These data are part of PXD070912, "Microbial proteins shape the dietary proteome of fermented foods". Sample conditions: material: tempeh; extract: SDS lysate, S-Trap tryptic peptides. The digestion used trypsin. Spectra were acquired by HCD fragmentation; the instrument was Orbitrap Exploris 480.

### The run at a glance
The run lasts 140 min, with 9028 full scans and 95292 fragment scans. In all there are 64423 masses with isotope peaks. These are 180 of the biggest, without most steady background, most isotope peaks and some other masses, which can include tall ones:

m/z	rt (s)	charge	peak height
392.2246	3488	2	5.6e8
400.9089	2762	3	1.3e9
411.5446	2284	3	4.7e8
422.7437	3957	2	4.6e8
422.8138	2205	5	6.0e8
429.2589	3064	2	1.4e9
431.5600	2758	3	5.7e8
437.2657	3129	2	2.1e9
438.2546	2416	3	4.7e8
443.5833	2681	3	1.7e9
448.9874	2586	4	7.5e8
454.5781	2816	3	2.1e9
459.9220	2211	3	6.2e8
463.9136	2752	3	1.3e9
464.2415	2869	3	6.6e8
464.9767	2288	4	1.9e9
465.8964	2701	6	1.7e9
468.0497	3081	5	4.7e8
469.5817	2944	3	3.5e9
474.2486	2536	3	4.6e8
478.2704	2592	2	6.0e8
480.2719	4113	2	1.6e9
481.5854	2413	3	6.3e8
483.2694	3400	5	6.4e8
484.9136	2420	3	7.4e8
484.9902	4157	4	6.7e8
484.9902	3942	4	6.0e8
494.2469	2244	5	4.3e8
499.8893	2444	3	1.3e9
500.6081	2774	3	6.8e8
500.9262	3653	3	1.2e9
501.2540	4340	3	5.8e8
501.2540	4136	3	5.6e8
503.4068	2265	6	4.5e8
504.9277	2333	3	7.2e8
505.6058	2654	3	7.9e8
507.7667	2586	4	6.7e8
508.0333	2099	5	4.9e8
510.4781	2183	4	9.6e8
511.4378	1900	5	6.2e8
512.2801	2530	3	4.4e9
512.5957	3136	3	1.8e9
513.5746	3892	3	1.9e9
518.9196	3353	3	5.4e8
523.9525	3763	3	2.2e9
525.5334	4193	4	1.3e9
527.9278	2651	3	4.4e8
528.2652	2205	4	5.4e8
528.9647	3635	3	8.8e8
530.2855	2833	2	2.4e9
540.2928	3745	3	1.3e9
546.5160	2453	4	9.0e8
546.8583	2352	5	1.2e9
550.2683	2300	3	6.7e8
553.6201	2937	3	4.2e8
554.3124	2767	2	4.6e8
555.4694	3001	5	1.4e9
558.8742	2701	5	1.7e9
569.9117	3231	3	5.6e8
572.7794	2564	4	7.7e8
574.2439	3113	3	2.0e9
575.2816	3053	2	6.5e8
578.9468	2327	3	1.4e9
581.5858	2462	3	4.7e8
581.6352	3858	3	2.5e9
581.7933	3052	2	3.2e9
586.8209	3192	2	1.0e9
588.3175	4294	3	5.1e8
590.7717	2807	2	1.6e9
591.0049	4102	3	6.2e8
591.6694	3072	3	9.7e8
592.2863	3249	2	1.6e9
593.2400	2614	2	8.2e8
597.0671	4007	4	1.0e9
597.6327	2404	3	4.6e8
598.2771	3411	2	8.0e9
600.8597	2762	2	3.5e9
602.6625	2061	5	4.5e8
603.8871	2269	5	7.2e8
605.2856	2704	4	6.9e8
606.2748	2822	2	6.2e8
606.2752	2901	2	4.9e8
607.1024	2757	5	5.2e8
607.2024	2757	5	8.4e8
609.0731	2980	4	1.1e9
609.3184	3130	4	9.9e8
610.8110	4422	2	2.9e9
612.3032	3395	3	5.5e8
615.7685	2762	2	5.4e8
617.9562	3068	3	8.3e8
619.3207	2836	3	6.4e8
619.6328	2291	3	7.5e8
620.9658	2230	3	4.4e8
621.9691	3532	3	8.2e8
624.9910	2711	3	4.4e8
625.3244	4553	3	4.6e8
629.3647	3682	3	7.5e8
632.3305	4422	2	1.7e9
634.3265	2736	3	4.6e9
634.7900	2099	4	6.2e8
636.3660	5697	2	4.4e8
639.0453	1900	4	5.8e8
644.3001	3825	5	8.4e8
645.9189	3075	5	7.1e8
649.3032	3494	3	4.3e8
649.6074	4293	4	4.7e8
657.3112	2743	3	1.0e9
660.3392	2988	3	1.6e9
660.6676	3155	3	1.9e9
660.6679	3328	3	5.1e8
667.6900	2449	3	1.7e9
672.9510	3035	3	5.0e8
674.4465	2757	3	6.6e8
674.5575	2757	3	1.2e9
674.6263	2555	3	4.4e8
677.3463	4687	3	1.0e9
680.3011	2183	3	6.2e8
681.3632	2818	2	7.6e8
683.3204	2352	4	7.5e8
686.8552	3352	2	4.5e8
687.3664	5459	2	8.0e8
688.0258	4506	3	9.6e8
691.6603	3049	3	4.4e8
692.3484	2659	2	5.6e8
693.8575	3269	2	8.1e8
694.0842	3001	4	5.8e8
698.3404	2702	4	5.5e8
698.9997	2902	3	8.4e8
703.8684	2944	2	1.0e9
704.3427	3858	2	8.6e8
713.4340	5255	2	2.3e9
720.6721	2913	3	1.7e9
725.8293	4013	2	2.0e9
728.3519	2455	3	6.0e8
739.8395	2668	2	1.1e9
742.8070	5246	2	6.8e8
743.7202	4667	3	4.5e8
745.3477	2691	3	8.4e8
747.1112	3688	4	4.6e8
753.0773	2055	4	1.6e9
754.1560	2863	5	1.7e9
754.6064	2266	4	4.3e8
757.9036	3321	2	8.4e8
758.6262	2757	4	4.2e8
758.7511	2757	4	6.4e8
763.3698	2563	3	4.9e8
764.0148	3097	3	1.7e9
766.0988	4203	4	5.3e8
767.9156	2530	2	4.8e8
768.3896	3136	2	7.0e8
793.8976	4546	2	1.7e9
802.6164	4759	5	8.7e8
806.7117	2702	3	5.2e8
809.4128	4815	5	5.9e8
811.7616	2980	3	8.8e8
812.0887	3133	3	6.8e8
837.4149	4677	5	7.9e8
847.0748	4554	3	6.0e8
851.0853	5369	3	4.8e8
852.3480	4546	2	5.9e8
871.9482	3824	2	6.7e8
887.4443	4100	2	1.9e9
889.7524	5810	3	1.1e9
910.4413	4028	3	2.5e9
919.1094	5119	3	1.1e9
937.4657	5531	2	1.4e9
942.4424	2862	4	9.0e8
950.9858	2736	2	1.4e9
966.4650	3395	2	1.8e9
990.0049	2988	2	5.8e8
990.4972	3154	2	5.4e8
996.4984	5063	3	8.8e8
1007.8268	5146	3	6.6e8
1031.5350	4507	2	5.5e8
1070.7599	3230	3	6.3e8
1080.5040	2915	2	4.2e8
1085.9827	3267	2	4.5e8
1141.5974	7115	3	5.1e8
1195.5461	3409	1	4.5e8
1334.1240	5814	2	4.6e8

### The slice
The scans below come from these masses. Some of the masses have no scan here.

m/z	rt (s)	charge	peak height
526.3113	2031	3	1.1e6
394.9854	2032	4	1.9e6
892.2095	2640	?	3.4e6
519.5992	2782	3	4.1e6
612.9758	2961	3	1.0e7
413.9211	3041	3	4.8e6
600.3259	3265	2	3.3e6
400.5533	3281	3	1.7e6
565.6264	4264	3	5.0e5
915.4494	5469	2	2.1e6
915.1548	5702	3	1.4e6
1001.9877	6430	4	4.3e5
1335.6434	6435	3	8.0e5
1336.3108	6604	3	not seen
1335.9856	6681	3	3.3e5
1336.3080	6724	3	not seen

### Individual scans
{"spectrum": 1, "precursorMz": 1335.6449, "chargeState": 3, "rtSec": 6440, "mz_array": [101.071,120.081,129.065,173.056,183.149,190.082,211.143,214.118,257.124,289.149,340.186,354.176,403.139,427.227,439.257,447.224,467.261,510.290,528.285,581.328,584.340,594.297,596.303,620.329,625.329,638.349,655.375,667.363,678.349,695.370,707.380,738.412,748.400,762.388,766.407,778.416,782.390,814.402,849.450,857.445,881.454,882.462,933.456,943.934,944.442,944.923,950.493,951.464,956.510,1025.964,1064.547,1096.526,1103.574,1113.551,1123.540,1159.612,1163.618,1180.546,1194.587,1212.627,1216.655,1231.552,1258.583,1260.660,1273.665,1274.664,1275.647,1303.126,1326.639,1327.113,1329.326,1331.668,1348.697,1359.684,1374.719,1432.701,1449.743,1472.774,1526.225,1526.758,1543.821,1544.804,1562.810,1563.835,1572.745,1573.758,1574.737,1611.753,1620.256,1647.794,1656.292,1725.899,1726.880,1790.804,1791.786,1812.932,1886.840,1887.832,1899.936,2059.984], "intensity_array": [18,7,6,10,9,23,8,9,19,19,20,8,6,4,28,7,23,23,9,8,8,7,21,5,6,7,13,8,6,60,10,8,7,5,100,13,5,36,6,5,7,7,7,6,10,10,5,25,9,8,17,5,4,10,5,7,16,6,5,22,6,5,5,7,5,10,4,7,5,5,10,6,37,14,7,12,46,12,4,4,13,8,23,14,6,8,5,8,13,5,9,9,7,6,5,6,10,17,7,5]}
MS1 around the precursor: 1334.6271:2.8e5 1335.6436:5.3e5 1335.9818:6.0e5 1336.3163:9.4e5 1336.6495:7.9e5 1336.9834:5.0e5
Sequence: AGQPIEVAPSYVFLAC(+57.02)NQC(+57.02)SSYITGQVLHPNGGTVVNG
Confidence: secure
Annotation: 101.071 is a2, 120.081 is imm. F, 129.065 is b2, 173.056 is y2-NH3, 183.149 is int. PI-CO, 190.082 is y2, 211.143 is int. PI, 214.118 is int. VN, 257.124 is b3, 289.149 is y3, 340.186 is int. PIE, 354.176 is b4, 403.139 is int. C(+57.02)NQ, 439.257 is int. PIEV, 447.224 is int. PSYV, 467.261 is b5, 510.290 is int. PIEVA, 596.303 is b6, 678.349 is b7-NH3, 695.370 is b7, 738.412 is a8, 748.400 is b8-H2O, 766.407 is b8, 814.402 is y9, 933.456 is b10-NH3, 950.493 is b10, 951.464 is y10, 1064.547 is y11, 1096.526 is b11-NH3, 1113.551 is b11, 1163.618 is y12, 1212.627 is b12, 1231.552 is y23++, 1258.583 is y24-NH3++, 1273.665 is y13-H2O, 1331.668 is y14-NH3, 1348.697 is y14, 1359.684 is b13, 1432.701 is y15-NH3, 1449.743 is y15, 1472.774 is b14, 1543.821 is b15, 1544.804 is y16-H2O, 1562.810 is y16, 1611.753 is y30-NH3++, 1620.256 is y30++, 1725.899 is y17, 1812.932 is y18, 1899.936 is y19, 2059.984 is y20

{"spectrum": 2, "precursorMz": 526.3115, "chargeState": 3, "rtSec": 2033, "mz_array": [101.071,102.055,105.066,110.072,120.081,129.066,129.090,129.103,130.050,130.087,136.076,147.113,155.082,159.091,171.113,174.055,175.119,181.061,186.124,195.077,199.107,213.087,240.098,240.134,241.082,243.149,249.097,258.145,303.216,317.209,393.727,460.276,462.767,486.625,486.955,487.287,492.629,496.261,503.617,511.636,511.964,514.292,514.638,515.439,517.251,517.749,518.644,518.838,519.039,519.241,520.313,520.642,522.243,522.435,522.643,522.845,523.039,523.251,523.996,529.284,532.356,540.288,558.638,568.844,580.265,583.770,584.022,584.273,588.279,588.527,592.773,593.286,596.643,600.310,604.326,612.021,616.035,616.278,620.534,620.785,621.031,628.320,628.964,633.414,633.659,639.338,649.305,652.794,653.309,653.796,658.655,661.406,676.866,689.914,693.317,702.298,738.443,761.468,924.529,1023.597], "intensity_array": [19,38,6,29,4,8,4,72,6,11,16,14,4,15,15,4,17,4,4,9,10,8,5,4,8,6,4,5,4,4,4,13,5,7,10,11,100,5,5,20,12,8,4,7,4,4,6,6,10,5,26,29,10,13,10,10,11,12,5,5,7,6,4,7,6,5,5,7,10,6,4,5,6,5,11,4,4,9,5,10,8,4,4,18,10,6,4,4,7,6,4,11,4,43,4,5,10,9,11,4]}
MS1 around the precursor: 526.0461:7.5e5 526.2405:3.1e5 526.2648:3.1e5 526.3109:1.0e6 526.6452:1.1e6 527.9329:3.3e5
Sequence: TPGGKLVYQTTKKR
Confidence: secure
Annotation: 101.071 is imm. Q, 136.076 is imm. Y, 171.113 is a2, 175.119 is y1, 199.107 is b2, 303.216 is y2, 317.209 is y5++, 460.276 is y12+++, 462.767 is y7++, 492.629 is y13+++, 514.292 is b10-H2O++, 520.313 is precursor-H2O+++, 520.642 is precursor-NH3+++, 532.356 is y4, 568.844 is y9++, 633.414 is y5, 661.406 is y11++, 689.914 is y12++, 738.443 is y13++, 761.468 is y6, 924.529 is y7, 1023.597 is y8

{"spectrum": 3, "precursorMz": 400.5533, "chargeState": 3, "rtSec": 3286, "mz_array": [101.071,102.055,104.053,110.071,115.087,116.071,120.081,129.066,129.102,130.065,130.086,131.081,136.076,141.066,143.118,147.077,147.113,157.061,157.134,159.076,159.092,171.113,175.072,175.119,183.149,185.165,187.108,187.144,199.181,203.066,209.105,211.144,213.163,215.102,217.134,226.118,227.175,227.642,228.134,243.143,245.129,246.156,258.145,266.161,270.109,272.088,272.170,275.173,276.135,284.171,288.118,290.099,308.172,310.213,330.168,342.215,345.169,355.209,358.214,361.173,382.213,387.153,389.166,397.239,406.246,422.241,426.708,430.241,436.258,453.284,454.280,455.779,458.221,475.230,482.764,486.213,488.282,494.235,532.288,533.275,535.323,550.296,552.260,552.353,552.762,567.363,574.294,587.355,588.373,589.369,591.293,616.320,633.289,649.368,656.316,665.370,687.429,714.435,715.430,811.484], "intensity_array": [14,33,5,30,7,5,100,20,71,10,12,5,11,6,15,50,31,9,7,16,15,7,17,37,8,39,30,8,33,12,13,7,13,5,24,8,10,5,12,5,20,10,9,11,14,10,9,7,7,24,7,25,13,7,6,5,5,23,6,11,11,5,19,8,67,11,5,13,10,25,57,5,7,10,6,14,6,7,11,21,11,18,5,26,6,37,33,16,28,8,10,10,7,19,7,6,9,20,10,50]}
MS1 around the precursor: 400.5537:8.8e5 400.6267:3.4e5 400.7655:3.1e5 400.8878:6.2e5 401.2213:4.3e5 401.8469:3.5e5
Sequence: SSDVPFIVAHK
Confidence: secure
Annotation: 110.071 is imm. H, 120.081 is imm. F, 129.102 is y1-H2O, 130.086 is y1-NH3, 147.077 is a2, 147.113 is y1, 157.061 is b2-H2O, 175.072 is b2, 227.642 is y4++, 266.161 is y2-H2O, 272.088 is b3-H2O, 284.171 is y2, 290.099 is b3, 308.172 is int. VAH, 355.209 is y3, 358.214 is int. PFI, 361.173 is a4, 389.166 is b4, 406.246 is y7++, 454.280 is y4, 455.779 is y8++, 567.363 is y5, 633.289 is b6, 714.435 is y6, 811.484 is y7

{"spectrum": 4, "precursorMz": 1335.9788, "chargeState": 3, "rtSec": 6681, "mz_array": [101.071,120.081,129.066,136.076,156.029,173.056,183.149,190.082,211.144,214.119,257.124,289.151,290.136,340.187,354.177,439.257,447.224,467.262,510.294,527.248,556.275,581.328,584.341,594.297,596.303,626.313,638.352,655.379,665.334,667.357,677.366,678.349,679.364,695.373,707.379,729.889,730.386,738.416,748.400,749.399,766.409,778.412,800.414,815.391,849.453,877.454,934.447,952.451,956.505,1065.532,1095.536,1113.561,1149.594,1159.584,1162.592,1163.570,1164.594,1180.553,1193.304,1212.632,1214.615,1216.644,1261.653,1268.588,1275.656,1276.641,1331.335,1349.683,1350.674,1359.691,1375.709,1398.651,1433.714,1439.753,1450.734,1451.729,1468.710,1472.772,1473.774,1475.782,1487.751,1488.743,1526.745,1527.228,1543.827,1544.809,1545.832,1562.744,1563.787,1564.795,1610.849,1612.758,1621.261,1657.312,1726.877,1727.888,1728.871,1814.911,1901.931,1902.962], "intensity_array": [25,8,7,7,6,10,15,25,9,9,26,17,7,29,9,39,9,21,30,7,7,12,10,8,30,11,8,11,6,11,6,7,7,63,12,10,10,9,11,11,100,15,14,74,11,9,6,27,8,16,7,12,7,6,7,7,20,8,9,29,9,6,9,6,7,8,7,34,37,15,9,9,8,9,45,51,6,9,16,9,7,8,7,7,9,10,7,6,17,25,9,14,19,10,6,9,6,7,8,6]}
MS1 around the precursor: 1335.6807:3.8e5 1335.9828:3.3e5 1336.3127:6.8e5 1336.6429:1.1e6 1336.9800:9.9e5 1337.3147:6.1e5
Compared with scan 1, this peptide measures about 1.00 Da heavier. Shared peaks include scan 1's b8, b11, b12, b13, b14, b15, y2 and y3. Moved by the same mass: that scan's y9 to 815.391, y10 to 952.451, y11 to 1065.532, y12 to 1164.594, y14 to 1349.683.
Sequence: AGQPIEVAPSYVFLAC(+57.02)NQC(+57.02)SSYITGQVLHPN(+0.98)GGTVVNG
Confidence: probable
Annotation: 101.071 is a2, 120.081 is imm. F, 129.066 is b2, 136.076 is imm. Y, 173.056 is y2-NH3, 183.149 is int. PI-CO, 190.082 is y2, 211.144 is int. PI, 214.119 is int. VN, 257.124 is b3, 289.151 is y3, 340.187 is int. PIE, 354.177 is b4, 439.257 is int. PIEV, 447.224 is int. PSYV, 467.262 is b5, 510.294 is int. PIEVA, 527.248 is int. PN(+0.98)GGTV, 594.297 is int. PSYVF, 596.303 is b6, 677.366 is b7-H2O, 678.349 is b7-NH3, 695.373 is b7, 707.379 is int. PSYVFL, 738.416 is a8, 748.400 is b8-H2O, 766.409 is b8, 815.391 is y9, 934.447 is y10-H2O, 952.451 is y10, 1065.532 is y11, 1095.536 is b11-H2O, 1113.561 is b11, 1164.594 is y12, 1212.632 is b12, 1349.683 is y14, 1359.691 is b13, 1433.714 is y15-NH3, 1450.734 is y15, 1451.729 is y15 isotope, 1472.772 is b14, 1473.774 is b14 isotope, 1543.827 is b15, 1726.877 is y17, 1727.888 is y17 isotope

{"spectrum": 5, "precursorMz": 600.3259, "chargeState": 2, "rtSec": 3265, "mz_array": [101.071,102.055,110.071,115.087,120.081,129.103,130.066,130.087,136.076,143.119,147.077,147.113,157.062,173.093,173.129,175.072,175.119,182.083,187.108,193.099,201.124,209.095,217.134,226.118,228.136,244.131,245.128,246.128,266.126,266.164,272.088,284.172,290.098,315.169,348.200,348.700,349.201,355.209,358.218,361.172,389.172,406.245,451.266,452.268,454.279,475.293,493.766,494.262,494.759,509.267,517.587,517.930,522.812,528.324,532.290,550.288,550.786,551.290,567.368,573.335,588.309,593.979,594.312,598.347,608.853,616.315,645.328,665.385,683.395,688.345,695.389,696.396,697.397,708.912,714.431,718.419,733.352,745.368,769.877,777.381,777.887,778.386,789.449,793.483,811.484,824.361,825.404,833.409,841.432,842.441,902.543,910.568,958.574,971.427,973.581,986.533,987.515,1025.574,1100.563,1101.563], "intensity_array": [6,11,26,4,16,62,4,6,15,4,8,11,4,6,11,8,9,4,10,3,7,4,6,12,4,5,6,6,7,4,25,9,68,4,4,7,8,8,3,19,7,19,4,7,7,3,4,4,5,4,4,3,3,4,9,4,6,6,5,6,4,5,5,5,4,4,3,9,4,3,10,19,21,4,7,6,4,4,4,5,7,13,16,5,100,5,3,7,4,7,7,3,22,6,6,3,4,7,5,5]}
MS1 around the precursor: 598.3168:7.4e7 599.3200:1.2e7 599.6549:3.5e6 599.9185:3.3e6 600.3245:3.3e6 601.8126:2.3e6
Same neutral mass as scan 3, at another charge and at about the same time. Shared peaks include that scan's y1, y2, y3, y4, y5, y6, y7 and y7++.
Sequence: SSDVPFIVAHK
Confidence: secure
Annotation: 110.071 is imm. H, 120.081 is imm. F, 129.103 is y1-H2O, 130.087 is y1-NH3, 147.077 is a2, 147.113 is y1, 157.062 is b2-H2O, 175.072 is b2, 217.134 is int. PF-CO, 245.128 is int. PF, 266.164 is y2-H2O, 272.088 is b3-H2O, 284.172 is y2, 290.098 is b3, 349.201 is y6-NH3++, 355.209 is y3, 361.172 is a4, 389.172 is b4, 406.245 is y7++, 454.279 is y4, 567.368 is y5, 697.397 is y6-NH3, 714.431 is y6, 811.484 is y7, 1025.574 is y9

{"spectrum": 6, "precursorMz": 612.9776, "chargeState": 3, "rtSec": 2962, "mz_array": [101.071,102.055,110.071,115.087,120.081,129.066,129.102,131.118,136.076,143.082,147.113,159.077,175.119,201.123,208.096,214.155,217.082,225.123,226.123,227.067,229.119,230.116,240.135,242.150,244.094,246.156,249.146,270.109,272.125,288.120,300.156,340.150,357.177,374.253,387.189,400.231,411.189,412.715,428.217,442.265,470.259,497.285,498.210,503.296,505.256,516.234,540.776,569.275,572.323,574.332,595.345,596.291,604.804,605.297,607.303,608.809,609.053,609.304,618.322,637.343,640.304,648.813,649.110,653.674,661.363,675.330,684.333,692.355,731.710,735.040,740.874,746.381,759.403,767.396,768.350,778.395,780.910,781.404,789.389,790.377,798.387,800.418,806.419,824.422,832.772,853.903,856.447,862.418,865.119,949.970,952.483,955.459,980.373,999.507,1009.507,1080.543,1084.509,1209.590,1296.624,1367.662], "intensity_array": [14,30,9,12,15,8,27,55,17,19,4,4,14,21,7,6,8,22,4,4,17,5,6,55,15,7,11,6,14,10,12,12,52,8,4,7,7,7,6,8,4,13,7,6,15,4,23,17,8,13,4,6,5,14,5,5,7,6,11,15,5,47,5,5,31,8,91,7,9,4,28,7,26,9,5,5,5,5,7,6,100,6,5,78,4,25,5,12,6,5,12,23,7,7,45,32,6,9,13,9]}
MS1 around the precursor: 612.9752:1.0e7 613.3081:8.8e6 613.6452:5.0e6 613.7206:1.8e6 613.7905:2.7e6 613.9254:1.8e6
Sequence: LQDIASEAGQYSAEKAR
Confidence: secure
Annotation: 101.071 is imm. Q, 102.055 is imm. E, 129.066 is int. AG, 136.076 is imm. Y, 159.077 is int. AS, 175.119 is y1, 201.123 is int. DI-CO, 214.155 is a2, 217.082 is int. SE, 225.123 is b2-NH3, 229.119 is int. DI, 242.150 is b2, 244.094 is int. QD, 246.156 is y2, 270.109 is int. ASE-H2O, 288.120 is int. ASE, 300.156 is int. DIA, 340.150 is b3-NH3, 357.177 is b3, 374.253 is y3, 387.189 is int. DIAS, 412.715 is y7++, 428.217 is int. QDIA, 442.265 is a4, 470.259 is b4, 503.296 is y4, 505.256 is y9++, 540.776 is y10++, 574.332 is y5, 596.291 is y11-H2O++, 605.297 is y11++, 607.303 is precursor-NH3+++, 640.304 is y12-NH3++, 648.813 is y12++, 661.363 is y6, 675.330 is y13-H2O++, 684.333 is y13++, 740.874 is y14++, 789.389 is y15-H2O++, 798.387 is y15++, 806.419 is y7-H2O, 824.422 is y7, 853.903 is y16-NH3++, 862.418 is y16++, 952.483 is y8, 1009.507 is y9, 1080.543 is y10, 1209.590 is y11, 1296.624 is y12, 1367.662 is y13

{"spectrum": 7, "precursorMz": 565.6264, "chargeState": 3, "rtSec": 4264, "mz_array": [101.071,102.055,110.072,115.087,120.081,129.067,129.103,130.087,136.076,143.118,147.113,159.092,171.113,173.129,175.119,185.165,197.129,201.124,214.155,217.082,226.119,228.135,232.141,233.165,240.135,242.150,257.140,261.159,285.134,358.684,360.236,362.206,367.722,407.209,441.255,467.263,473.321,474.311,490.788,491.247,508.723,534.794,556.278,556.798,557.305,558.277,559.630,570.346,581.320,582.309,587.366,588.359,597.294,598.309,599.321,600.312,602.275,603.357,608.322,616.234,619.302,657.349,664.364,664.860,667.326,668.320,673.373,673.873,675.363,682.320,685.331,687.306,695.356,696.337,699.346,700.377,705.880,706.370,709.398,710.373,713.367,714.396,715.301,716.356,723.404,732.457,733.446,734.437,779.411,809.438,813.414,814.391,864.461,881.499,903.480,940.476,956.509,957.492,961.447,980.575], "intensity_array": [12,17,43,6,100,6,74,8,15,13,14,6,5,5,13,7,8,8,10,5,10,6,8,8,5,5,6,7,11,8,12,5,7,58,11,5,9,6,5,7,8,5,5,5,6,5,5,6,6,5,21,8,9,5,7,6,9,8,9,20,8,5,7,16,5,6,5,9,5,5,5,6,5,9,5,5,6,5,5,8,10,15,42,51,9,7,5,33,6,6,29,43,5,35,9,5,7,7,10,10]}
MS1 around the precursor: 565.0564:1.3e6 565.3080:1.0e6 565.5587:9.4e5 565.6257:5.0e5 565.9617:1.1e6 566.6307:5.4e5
Sequence: HFDSEVVFFNIKGR
Confidence: secure
Annotation: 102.055 is imm. E, 110.072 is imm. H, 120.081 is imm. F, 175.119 is y1, 232.141 is y2, 257.140 is a2, 285.134 is b2, 360.236 is y3, 367.722 is y6++, 441.255 is y7++, 473.321 is y4, 490.788 is y8++, 559.630 is precursor-H2O+++, 570.346 is y5-NH3, 587.366 is y5, 616.234 is b5, 668.320 is b11++, 705.880 is y12++, 715.301 is b6, 734.437 is y6, 779.411 is y13++, 864.461 is y7-NH3, 881.499 is y7, 961.447 is b8, 980.575 is y8

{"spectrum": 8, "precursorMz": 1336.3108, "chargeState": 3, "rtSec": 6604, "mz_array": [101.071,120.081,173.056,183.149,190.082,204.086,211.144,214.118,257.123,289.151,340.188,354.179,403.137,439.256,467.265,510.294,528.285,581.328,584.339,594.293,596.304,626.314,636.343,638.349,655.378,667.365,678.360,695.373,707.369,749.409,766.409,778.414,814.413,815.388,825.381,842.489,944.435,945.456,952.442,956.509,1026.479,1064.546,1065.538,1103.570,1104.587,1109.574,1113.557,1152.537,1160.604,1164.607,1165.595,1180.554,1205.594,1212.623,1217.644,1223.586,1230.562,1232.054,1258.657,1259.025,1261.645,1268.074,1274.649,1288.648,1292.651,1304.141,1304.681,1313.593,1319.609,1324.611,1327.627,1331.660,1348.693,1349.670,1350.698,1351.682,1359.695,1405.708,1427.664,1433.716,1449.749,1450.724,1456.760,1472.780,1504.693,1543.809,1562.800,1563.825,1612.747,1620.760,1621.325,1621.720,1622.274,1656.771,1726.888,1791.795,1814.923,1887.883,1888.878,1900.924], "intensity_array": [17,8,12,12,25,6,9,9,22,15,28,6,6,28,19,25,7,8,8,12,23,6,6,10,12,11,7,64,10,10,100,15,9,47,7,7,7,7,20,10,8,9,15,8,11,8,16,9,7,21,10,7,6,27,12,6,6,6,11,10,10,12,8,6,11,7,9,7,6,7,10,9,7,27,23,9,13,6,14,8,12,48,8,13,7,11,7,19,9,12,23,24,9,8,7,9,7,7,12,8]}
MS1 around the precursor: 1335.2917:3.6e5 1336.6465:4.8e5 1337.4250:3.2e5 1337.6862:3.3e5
Sequence: AGQPIEVAPSYVFLAC(+57.02)NQC(+57.02)SSYITGQVLHPN(+0.98)GGTVVNG picked at isotope +1
Confidence: uncertain
Not ruled out: AGQPIEVAPSYVFLAC(+57.02)N(+0.98)QC(+57.02)SSYITGQVLHPN(+0.98)GGTVVNG (outside chance); AGQPIEVAPSYVFLAC(+57.02)NQ(+0.98)C(+57.02)SSYITGQVLHPN(+0.98)GGTVVNG (outside chance)
Annotation, taking the likeliest candidate: 101.071 is a2, 120.081 is imm. F, 173.056 is y2-NH3, 183.149 is int. PI-CO, 190.082 is y2, 211.144 is int. PI, 214.118 is int. VN, 257.123 is b3, 289.151 is y3, 340.188 is int. PIE, 354.179 is b4, 403.137 is int. C(+57.02)NQ, 439.256 is int. PIEV, 467.265 is b5, 510.294 is int. PIEVA, 528.285 is y6-H2O, 594.293 is int. PSYVF, 596.304 is b6, 695.373 is b7, 766.409 is b8, 815.388 is y9, 952.442 is y10, 1065.538 is y11, 1113.557 is b11, 1164.607 is y12, 1212.623 is b12, 1232.054 is y23++, 1274.649 is y13-H2O, 1292.651 is y13, 1331.660 is y14-H2O, 1349.670 is y14, 1359.695 is b13, 1433.716 is y15-NH3, 1450.724 is y15, 1472.780 is b14, 1543.809 is b15, 1563.825 is y16, 1620.760 is y30++, 1726.888 is y17, 1900.924 is y19

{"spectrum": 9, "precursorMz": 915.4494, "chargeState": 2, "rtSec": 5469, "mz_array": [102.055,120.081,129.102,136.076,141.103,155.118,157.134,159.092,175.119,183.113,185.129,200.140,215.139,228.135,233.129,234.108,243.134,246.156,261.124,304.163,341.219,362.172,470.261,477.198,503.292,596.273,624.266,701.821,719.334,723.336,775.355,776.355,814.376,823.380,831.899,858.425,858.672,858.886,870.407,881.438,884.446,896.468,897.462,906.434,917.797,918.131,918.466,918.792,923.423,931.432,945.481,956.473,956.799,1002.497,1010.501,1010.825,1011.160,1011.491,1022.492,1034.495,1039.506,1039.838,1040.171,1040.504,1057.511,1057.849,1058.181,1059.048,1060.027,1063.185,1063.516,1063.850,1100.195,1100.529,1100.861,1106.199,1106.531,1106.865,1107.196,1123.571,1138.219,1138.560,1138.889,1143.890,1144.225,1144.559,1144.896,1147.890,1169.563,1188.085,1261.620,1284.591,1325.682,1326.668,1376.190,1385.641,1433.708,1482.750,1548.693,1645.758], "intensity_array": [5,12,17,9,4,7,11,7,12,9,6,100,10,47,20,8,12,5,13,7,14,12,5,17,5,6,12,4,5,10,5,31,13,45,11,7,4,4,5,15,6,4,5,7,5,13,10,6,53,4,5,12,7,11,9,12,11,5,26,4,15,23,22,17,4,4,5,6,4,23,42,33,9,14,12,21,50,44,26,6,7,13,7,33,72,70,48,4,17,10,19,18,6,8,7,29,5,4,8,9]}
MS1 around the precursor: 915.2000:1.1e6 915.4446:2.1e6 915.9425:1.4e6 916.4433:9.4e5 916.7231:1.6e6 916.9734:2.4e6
Sequence: ALPYTDFVFGNETEAR
Confidence: probable
Annotation: 102.055 is imm. E, 120.081 is imm. F, 136.076 is imm. Y, 157.134 is a2, 175.119 is y1, 185.129 is b2, 246.156 is y2, 362.172 is int. PYT, 477.198 is int. PYTD, 624.266 is int. PYTDF, 719.334 is y6, 723.336 is int. PYTDFV, 776.355 is y7, 814.376 is y14-H2O++, 823.380 is y14++, 906.434 is precursor-H2O++, 923.423 is y8, 1022.492 is y9, 1169.563 is y10, 1284.591 is y11, 1385.641 is y12, 1548.693 is y13, 1645.758 is y14

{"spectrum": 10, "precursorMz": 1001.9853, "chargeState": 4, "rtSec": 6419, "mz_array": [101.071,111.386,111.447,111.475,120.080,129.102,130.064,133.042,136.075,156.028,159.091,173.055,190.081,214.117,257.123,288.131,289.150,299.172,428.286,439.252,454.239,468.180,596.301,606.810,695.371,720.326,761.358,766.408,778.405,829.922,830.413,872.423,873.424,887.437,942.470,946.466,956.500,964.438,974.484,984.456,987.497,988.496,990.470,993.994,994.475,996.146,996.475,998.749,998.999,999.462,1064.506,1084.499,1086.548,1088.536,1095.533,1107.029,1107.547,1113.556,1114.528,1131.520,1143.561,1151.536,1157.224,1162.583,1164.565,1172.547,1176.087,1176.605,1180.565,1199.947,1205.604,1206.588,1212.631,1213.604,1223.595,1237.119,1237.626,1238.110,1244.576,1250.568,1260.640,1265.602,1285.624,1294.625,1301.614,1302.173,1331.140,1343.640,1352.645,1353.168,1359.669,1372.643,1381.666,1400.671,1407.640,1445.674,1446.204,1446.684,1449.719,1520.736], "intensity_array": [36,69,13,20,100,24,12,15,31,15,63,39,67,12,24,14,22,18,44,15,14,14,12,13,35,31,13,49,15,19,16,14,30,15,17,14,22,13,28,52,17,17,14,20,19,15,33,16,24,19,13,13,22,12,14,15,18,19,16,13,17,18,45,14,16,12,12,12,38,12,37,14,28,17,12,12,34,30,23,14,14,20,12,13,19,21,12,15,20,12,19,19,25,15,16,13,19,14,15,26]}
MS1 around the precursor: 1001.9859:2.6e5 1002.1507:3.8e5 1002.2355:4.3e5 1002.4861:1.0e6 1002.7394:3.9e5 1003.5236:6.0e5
Same neutral mass as scan 1, at another charge and at about the same time. Shared peaks include that scan's b7, b8, b11, b12, b13, y2, y3 and y15.
Sequence: AGQPIEVAPSYVFLAC(+57.02)NQC(+57.02)SSYITGQVLHPNGGTVVNG
Confidence: probable
Annotation: 101.071 is a2, 120.080 is imm. F, 133.042 is imm. C(cam), 136.075 is imm. Y, 173.055 is y2-NH3, 190.081 is y2, 257.123 is b3, 289.150 is y3, 439.252 is int. PIEV, 596.301 is b6, 695.371 is b7, 766.408 is b8, 1095.533 is b11-H2O, 1113.556 is b11, 1151.536 is y22++, 1212.631 is b12, 1359.669 is b13, 1446.684 is y27++, 1449.719 is y15

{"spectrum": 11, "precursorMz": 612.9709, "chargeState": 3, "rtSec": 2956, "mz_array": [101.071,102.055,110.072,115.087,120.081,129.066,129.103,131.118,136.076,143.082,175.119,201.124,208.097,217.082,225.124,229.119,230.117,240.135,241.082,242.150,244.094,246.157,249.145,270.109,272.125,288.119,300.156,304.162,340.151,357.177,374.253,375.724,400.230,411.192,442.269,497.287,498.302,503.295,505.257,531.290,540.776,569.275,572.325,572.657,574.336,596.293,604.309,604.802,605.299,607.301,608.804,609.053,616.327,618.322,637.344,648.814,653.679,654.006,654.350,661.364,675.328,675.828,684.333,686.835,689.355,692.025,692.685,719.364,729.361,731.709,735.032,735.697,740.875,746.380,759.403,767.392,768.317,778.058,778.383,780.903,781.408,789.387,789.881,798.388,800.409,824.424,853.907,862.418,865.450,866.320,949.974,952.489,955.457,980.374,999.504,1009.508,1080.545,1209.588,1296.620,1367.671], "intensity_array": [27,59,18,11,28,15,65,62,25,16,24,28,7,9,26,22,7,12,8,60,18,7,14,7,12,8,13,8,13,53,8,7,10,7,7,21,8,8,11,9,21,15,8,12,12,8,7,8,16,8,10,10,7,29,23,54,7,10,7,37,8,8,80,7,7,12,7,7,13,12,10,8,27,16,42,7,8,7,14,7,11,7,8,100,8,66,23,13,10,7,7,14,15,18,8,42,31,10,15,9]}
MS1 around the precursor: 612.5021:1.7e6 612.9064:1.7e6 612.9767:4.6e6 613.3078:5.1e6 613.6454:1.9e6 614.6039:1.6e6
Same precursor as scan 6 and at about the same time. The peaks in common include that scan's y11, y11++, y12, y12++, y13++, y14++, y15++ and y16++.
Sequence: LQDIASEAGQYSAEKAR
Confidence: probable
Annotation: 101.071 is imm. Q, 102.055 is imm. E, 129.066 is int. AG, 136.076 is imm. Y, 175.119 is y1, 201.124 is int. DI-CO, 217.082 is int. SE, 225.124 is b2-NH3, 229.119 is int. DI, 242.150 is b2, 244.094 is int. QD, 246.157 is y2, 270.109 is int. ASE-H2O, 288.119 is int. ASE, 300.156 is int. DIA, 340.151 is b3-NH3, 357.177 is b3, 374.253 is y3, 503.295 is y4, 505.257 is y9++, 540.776 is y10++, 574.336 is y5, 596.293 is y11-H2O++, 605.299 is y11++, 607.301 is precursor-NH3+++, 648.814 is y12++, 661.364 is y6, 675.328 is y13-H2O++, 675.828 is y13-H2O++ isotope, 684.333 is y13++, 740.875 is y14++, 789.387 is y15-H2O++, 789.881 is y15-NH3++, 798.388 is y15++, 824.424 is y7, 853.907 is y16-NH3++, 862.418 is y16++, 952.489 is y8, 1009.508 is y9, 1080.545 is y10, 1209.588 is y11, 1296.620 is y12

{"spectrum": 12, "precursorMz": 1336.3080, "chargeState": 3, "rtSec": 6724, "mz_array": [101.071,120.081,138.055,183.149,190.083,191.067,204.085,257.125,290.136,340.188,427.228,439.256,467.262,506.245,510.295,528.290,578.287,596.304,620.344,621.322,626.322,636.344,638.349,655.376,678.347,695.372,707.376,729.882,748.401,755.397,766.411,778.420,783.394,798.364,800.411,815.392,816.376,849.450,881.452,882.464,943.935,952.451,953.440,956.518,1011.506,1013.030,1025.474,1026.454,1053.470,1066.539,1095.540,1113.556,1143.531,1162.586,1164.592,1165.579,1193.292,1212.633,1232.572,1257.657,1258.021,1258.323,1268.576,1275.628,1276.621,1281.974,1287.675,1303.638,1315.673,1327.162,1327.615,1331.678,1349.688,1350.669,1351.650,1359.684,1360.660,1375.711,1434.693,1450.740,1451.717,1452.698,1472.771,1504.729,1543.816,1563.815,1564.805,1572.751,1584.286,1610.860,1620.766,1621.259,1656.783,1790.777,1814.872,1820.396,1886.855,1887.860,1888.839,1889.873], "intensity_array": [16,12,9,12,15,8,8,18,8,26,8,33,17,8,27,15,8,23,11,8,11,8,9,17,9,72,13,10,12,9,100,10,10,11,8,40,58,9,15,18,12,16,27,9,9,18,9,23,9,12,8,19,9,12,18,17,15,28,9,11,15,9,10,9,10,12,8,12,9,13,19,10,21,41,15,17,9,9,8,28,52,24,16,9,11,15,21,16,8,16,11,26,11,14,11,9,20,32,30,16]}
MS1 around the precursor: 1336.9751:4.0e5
Compared with scan 4, the neutral mass is about 0.99 Da heavier. The peaks in common include that scan's b6, b7, b8, b11, b12, b13, b14 and b15. Shifted by that mass: that scan's y2 to 191.067, y3 to 290.136, y9 to 816.376, y10 to 953.440, y12 to 1165.579.
Sequence: AGQPIEVAPSYVFLAC(+57.02)NQC(+57.02)SSYITGQVLHPN(+0.98)GGTVVN(+0.98)G
Confidence: probable
Not ruled out: AGQPIEVAPSYVFLAC(+57.02)NQC(+57.02)SSYITGQ(+0.98)VLHPNGGTVVN(+0.98)G (outside chance)
These differ only in where the modification sits.
Annotation, taking the likeliest candidate: 101.071 is a2, 120.081 is imm. F, 191.067 is y2, 257.125 is b3, 290.136 is y3, 340.188 is int. PIE, 439.256 is int. PIEV, 467.262 is b5, 510.295 is int. PIEVA, 578.287 is b6-H2O, 596.304 is b6, 678.347 is b7-NH3, 695.372 is b7, 707.376 is int. PSYVFL, 748.401 is b8-H2O, 766.411 is b8, 798.364 is y9-H2O, 816.376 is y9, 953.440 is y10, 1095.540 is b11-H2O, 1113.556 is b11, 1143.531 is y22-H2O++, 1165.579 is y12, 1212.633 is b12, 1275.628 is y13-H2O, 1276.621 is y13-NH3, 1350.669 is y14, 1359.684 is b13, 1434.693 is y15-NH3, 1451.717 is y15, 1472.771 is b14, 1543.816 is b15, 1564.805 is y16, 1572.751 is y29++, 1621.259 is y30++, 1656.783 is y31++, 1814.872 is y18

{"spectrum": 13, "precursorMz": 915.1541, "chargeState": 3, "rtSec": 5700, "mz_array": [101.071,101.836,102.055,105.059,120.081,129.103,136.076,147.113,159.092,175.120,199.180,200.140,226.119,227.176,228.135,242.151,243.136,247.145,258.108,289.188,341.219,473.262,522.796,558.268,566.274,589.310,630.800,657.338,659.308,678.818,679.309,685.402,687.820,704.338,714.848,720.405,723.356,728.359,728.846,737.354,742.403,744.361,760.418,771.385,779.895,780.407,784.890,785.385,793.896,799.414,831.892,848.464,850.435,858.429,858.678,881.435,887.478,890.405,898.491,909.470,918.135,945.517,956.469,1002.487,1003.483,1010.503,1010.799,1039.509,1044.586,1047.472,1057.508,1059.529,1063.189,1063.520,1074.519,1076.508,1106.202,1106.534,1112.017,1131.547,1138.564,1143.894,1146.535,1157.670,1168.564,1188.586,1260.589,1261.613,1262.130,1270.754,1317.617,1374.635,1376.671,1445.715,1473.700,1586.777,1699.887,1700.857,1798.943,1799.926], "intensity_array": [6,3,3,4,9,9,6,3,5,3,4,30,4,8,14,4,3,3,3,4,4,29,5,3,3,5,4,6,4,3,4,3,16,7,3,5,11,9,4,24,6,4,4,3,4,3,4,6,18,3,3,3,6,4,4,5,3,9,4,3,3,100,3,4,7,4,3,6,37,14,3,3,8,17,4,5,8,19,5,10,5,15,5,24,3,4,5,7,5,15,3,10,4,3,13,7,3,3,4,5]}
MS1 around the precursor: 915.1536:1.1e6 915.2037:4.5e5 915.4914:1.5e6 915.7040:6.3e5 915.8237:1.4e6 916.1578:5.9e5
Sequence: GERVFDGELQEGGVLIVPQNFAVAAK
Confidence: secure
Annotation: 101.071 is imm. Q, 102.055 is imm. E, 120.081 is imm. F, 129.103 is y1-H2O, 147.113 is y1, 199.180 is int. LI-CO, 200.140 is y2-H2O, 226.119 is int. PQ, 227.176 is int. LI, 242.151 is int. LQ, 243.136 is int. EL, 247.145 is int. VF, 258.108 is int. QE, 289.188 is y3, 473.262 is y9++, 522.796 is y10++, 558.268 is int. PQNFA, 566.274 is b10++, 589.310 is b5, 630.800 is b11++, 657.338 is int. PQNFAV, 659.308 is b12++, 678.818 is b13-H2O++, 679.309 is b13-NH3++, 687.820 is b13++, 704.338 is b6, 720.405 is y7, 728.846 is b14-NH3++, 737.354 is b14++, 784.890 is b15-H2O++, 785.385 is b15-NH3++, 793.896 is b15++, 848.464 is y8, 850.435 is b16++, 890.405 is b8, 909.470 is precursor-NH3+++, 945.517 is y9, 1003.483 is b9, 1044.586 is y10, 1131.547 is b10, 1157.670 is y11, 1260.589 is b11, 1270.754 is y12, 1317.617 is b12, 1374.635 is b13, 1473.700 is b14, 1586.777 is b15, 1798.943 is b17

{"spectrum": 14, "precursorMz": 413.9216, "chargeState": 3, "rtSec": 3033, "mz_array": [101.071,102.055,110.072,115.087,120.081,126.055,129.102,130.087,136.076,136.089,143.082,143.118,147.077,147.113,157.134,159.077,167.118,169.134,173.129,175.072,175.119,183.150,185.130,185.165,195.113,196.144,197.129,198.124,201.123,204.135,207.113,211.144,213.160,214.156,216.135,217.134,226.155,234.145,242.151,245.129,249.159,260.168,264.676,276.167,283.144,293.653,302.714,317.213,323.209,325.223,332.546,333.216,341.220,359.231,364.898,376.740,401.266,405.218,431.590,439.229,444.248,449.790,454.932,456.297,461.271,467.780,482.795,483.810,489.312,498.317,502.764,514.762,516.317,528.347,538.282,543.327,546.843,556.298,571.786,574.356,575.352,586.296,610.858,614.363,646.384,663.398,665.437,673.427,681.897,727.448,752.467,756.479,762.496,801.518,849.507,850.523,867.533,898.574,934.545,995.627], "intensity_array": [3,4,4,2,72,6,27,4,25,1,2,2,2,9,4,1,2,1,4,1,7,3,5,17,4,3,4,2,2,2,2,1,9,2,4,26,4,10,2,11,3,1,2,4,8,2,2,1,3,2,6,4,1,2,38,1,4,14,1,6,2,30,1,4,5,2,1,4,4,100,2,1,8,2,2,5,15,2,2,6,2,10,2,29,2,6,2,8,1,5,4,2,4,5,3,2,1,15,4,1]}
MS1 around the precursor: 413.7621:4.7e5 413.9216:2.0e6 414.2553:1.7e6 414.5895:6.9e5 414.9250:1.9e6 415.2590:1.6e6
Sequence: FPPPKVIQVSK
Confidence: secure
Annotation: 101.071 is imm. Q, 120.081 is imm. F, 129.102 is y1-H2O, 130.087 is y1-NH3, 147.113 is y1, 167.118 is int. PP-CO, 185.165 is int. VI-CO, 195.113 is int. PP, 213.160 is int. VI, 214.156 is int. IQ-CO, 216.135 is y2-H2O, 217.134 is a2, 226.155 is int. PK, 234.145 is y2, 242.151 is int. IQ, 245.129 is b2, 323.209 is int. PPK, 325.223 is int. PKV, 332.546 is y9+++, 333.216 is y3, 341.220 is int. VIQ, 364.898 is y10+++, 401.266 is y7++, 444.248 is y4-NH3, 449.790 is y8++, 461.271 is y4, 489.312 is y9-H2O++, 498.317 is y9++, 546.843 is y10++, 574.356 is y5, 665.437 is int. PKVIQV, 673.427 is y6, 801.518 is y7, 898.574 is y8, 995.627 is y9

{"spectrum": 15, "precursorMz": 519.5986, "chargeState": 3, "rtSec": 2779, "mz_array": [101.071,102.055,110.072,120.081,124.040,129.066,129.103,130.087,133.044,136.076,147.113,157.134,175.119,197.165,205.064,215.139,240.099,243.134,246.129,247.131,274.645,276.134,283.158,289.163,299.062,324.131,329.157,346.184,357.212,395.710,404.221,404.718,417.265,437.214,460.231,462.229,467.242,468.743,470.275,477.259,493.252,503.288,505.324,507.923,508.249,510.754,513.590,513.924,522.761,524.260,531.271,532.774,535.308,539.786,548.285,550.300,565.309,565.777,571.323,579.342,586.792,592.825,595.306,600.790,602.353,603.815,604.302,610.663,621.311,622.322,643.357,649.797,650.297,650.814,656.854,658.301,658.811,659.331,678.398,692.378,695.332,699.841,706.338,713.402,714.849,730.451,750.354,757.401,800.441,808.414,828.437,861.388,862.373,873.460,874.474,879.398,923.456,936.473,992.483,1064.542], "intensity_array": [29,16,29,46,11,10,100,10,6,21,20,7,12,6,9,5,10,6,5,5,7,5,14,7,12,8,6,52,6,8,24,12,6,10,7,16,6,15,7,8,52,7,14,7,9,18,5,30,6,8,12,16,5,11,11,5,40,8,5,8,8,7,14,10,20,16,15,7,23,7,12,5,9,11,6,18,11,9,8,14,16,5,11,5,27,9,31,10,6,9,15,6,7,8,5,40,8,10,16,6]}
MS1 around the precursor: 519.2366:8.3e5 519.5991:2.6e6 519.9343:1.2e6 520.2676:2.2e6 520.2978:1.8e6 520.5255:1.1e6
Sequence: KLDAHIEEQFGGGR
Confidence: secure
Annotation: 101.071 is imm. Q, 102.055 is imm. E, 110.072 is imm. H, 120.081 is imm. F, 175.119 is y1, 215.139 is int. IE-CO, 243.134 is int. IE, 247.131 is y5++, 274.645 is b5-NH3++, 276.134 is int. QF, 283.158 is b5++, 289.163 is y3, 324.131 is int. DAH, 329.157 is y4-NH3, 346.184 is y4, 357.212 is b3, 395.710 is b7-NH3++, 404.221 is b7++, 437.214 is int. LDAH, 460.231 is b8-NH3++, 468.743 is b8++, 493.252 is y5, 513.590 is precursor-H2O+++, 513.924 is precursor-NH3+++, 524.260 is b9-NH3++, 532.774 is b9++, 548.285 is b5-NH3, 565.309 is b5, 600.790 is y11++, 621.311 is y6, 649.797 is y12-NH3++, 658.301 is y12++, 678.398 is b6, 706.338 is y13-NH3++, 714.849 is y13++, 750.354 is y7, 861.388 is y8-H2O, 862.373 is y8-NH3, 879.398 is y8, 936.473 is b8, 992.483 is y9, 1064.542 is b9

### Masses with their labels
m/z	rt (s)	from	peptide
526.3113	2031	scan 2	TPGGKLVYQTTKKR
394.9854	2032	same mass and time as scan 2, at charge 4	TPGGKLVYQTTKKR
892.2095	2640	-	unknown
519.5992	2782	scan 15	KLDAHIEEQFGGGR
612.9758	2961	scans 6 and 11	LQDIASEAGQYSAEKAR
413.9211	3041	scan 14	FPPPKVIQVSK
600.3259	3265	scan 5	SSDVPFIVAHK
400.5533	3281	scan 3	SSDVPFIVAHK
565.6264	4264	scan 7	HFDSEVVFFNIKGR
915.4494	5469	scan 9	ALPYTDFVFGNETEAR
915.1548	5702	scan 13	GERVFDGELQEGGVLIVPQNFAVAAK
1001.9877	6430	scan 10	AGQPIEVAPSYVFLAC(+57.02)NQC(+57.02)SSYITGQVLHPNGGTVVNG
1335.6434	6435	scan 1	AGQPIEVAPSYVFLAC(+57.02)NQC(+57.02)SSYITGQVLHPNGGTVVNG
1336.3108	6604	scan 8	AGQPIEVAPSYVFLAC(+57.02)NQC(+57.02)SSYITGQVLHPN(+0.98)GGTVVNG picked at isotope +1 (modification uncertain)
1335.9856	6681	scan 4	AGQPIEVAPSYVFLAC(+57.02)NQC(+57.02)SSYITGQVLHPN(+0.98)GGTVVNG
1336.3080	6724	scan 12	AGQPIEVAPSYVFLAC(+57.02)NQC(+57.02)SSYITGQVLHPN(+0.98)GGTVVN(+0.98)G (site uncertain)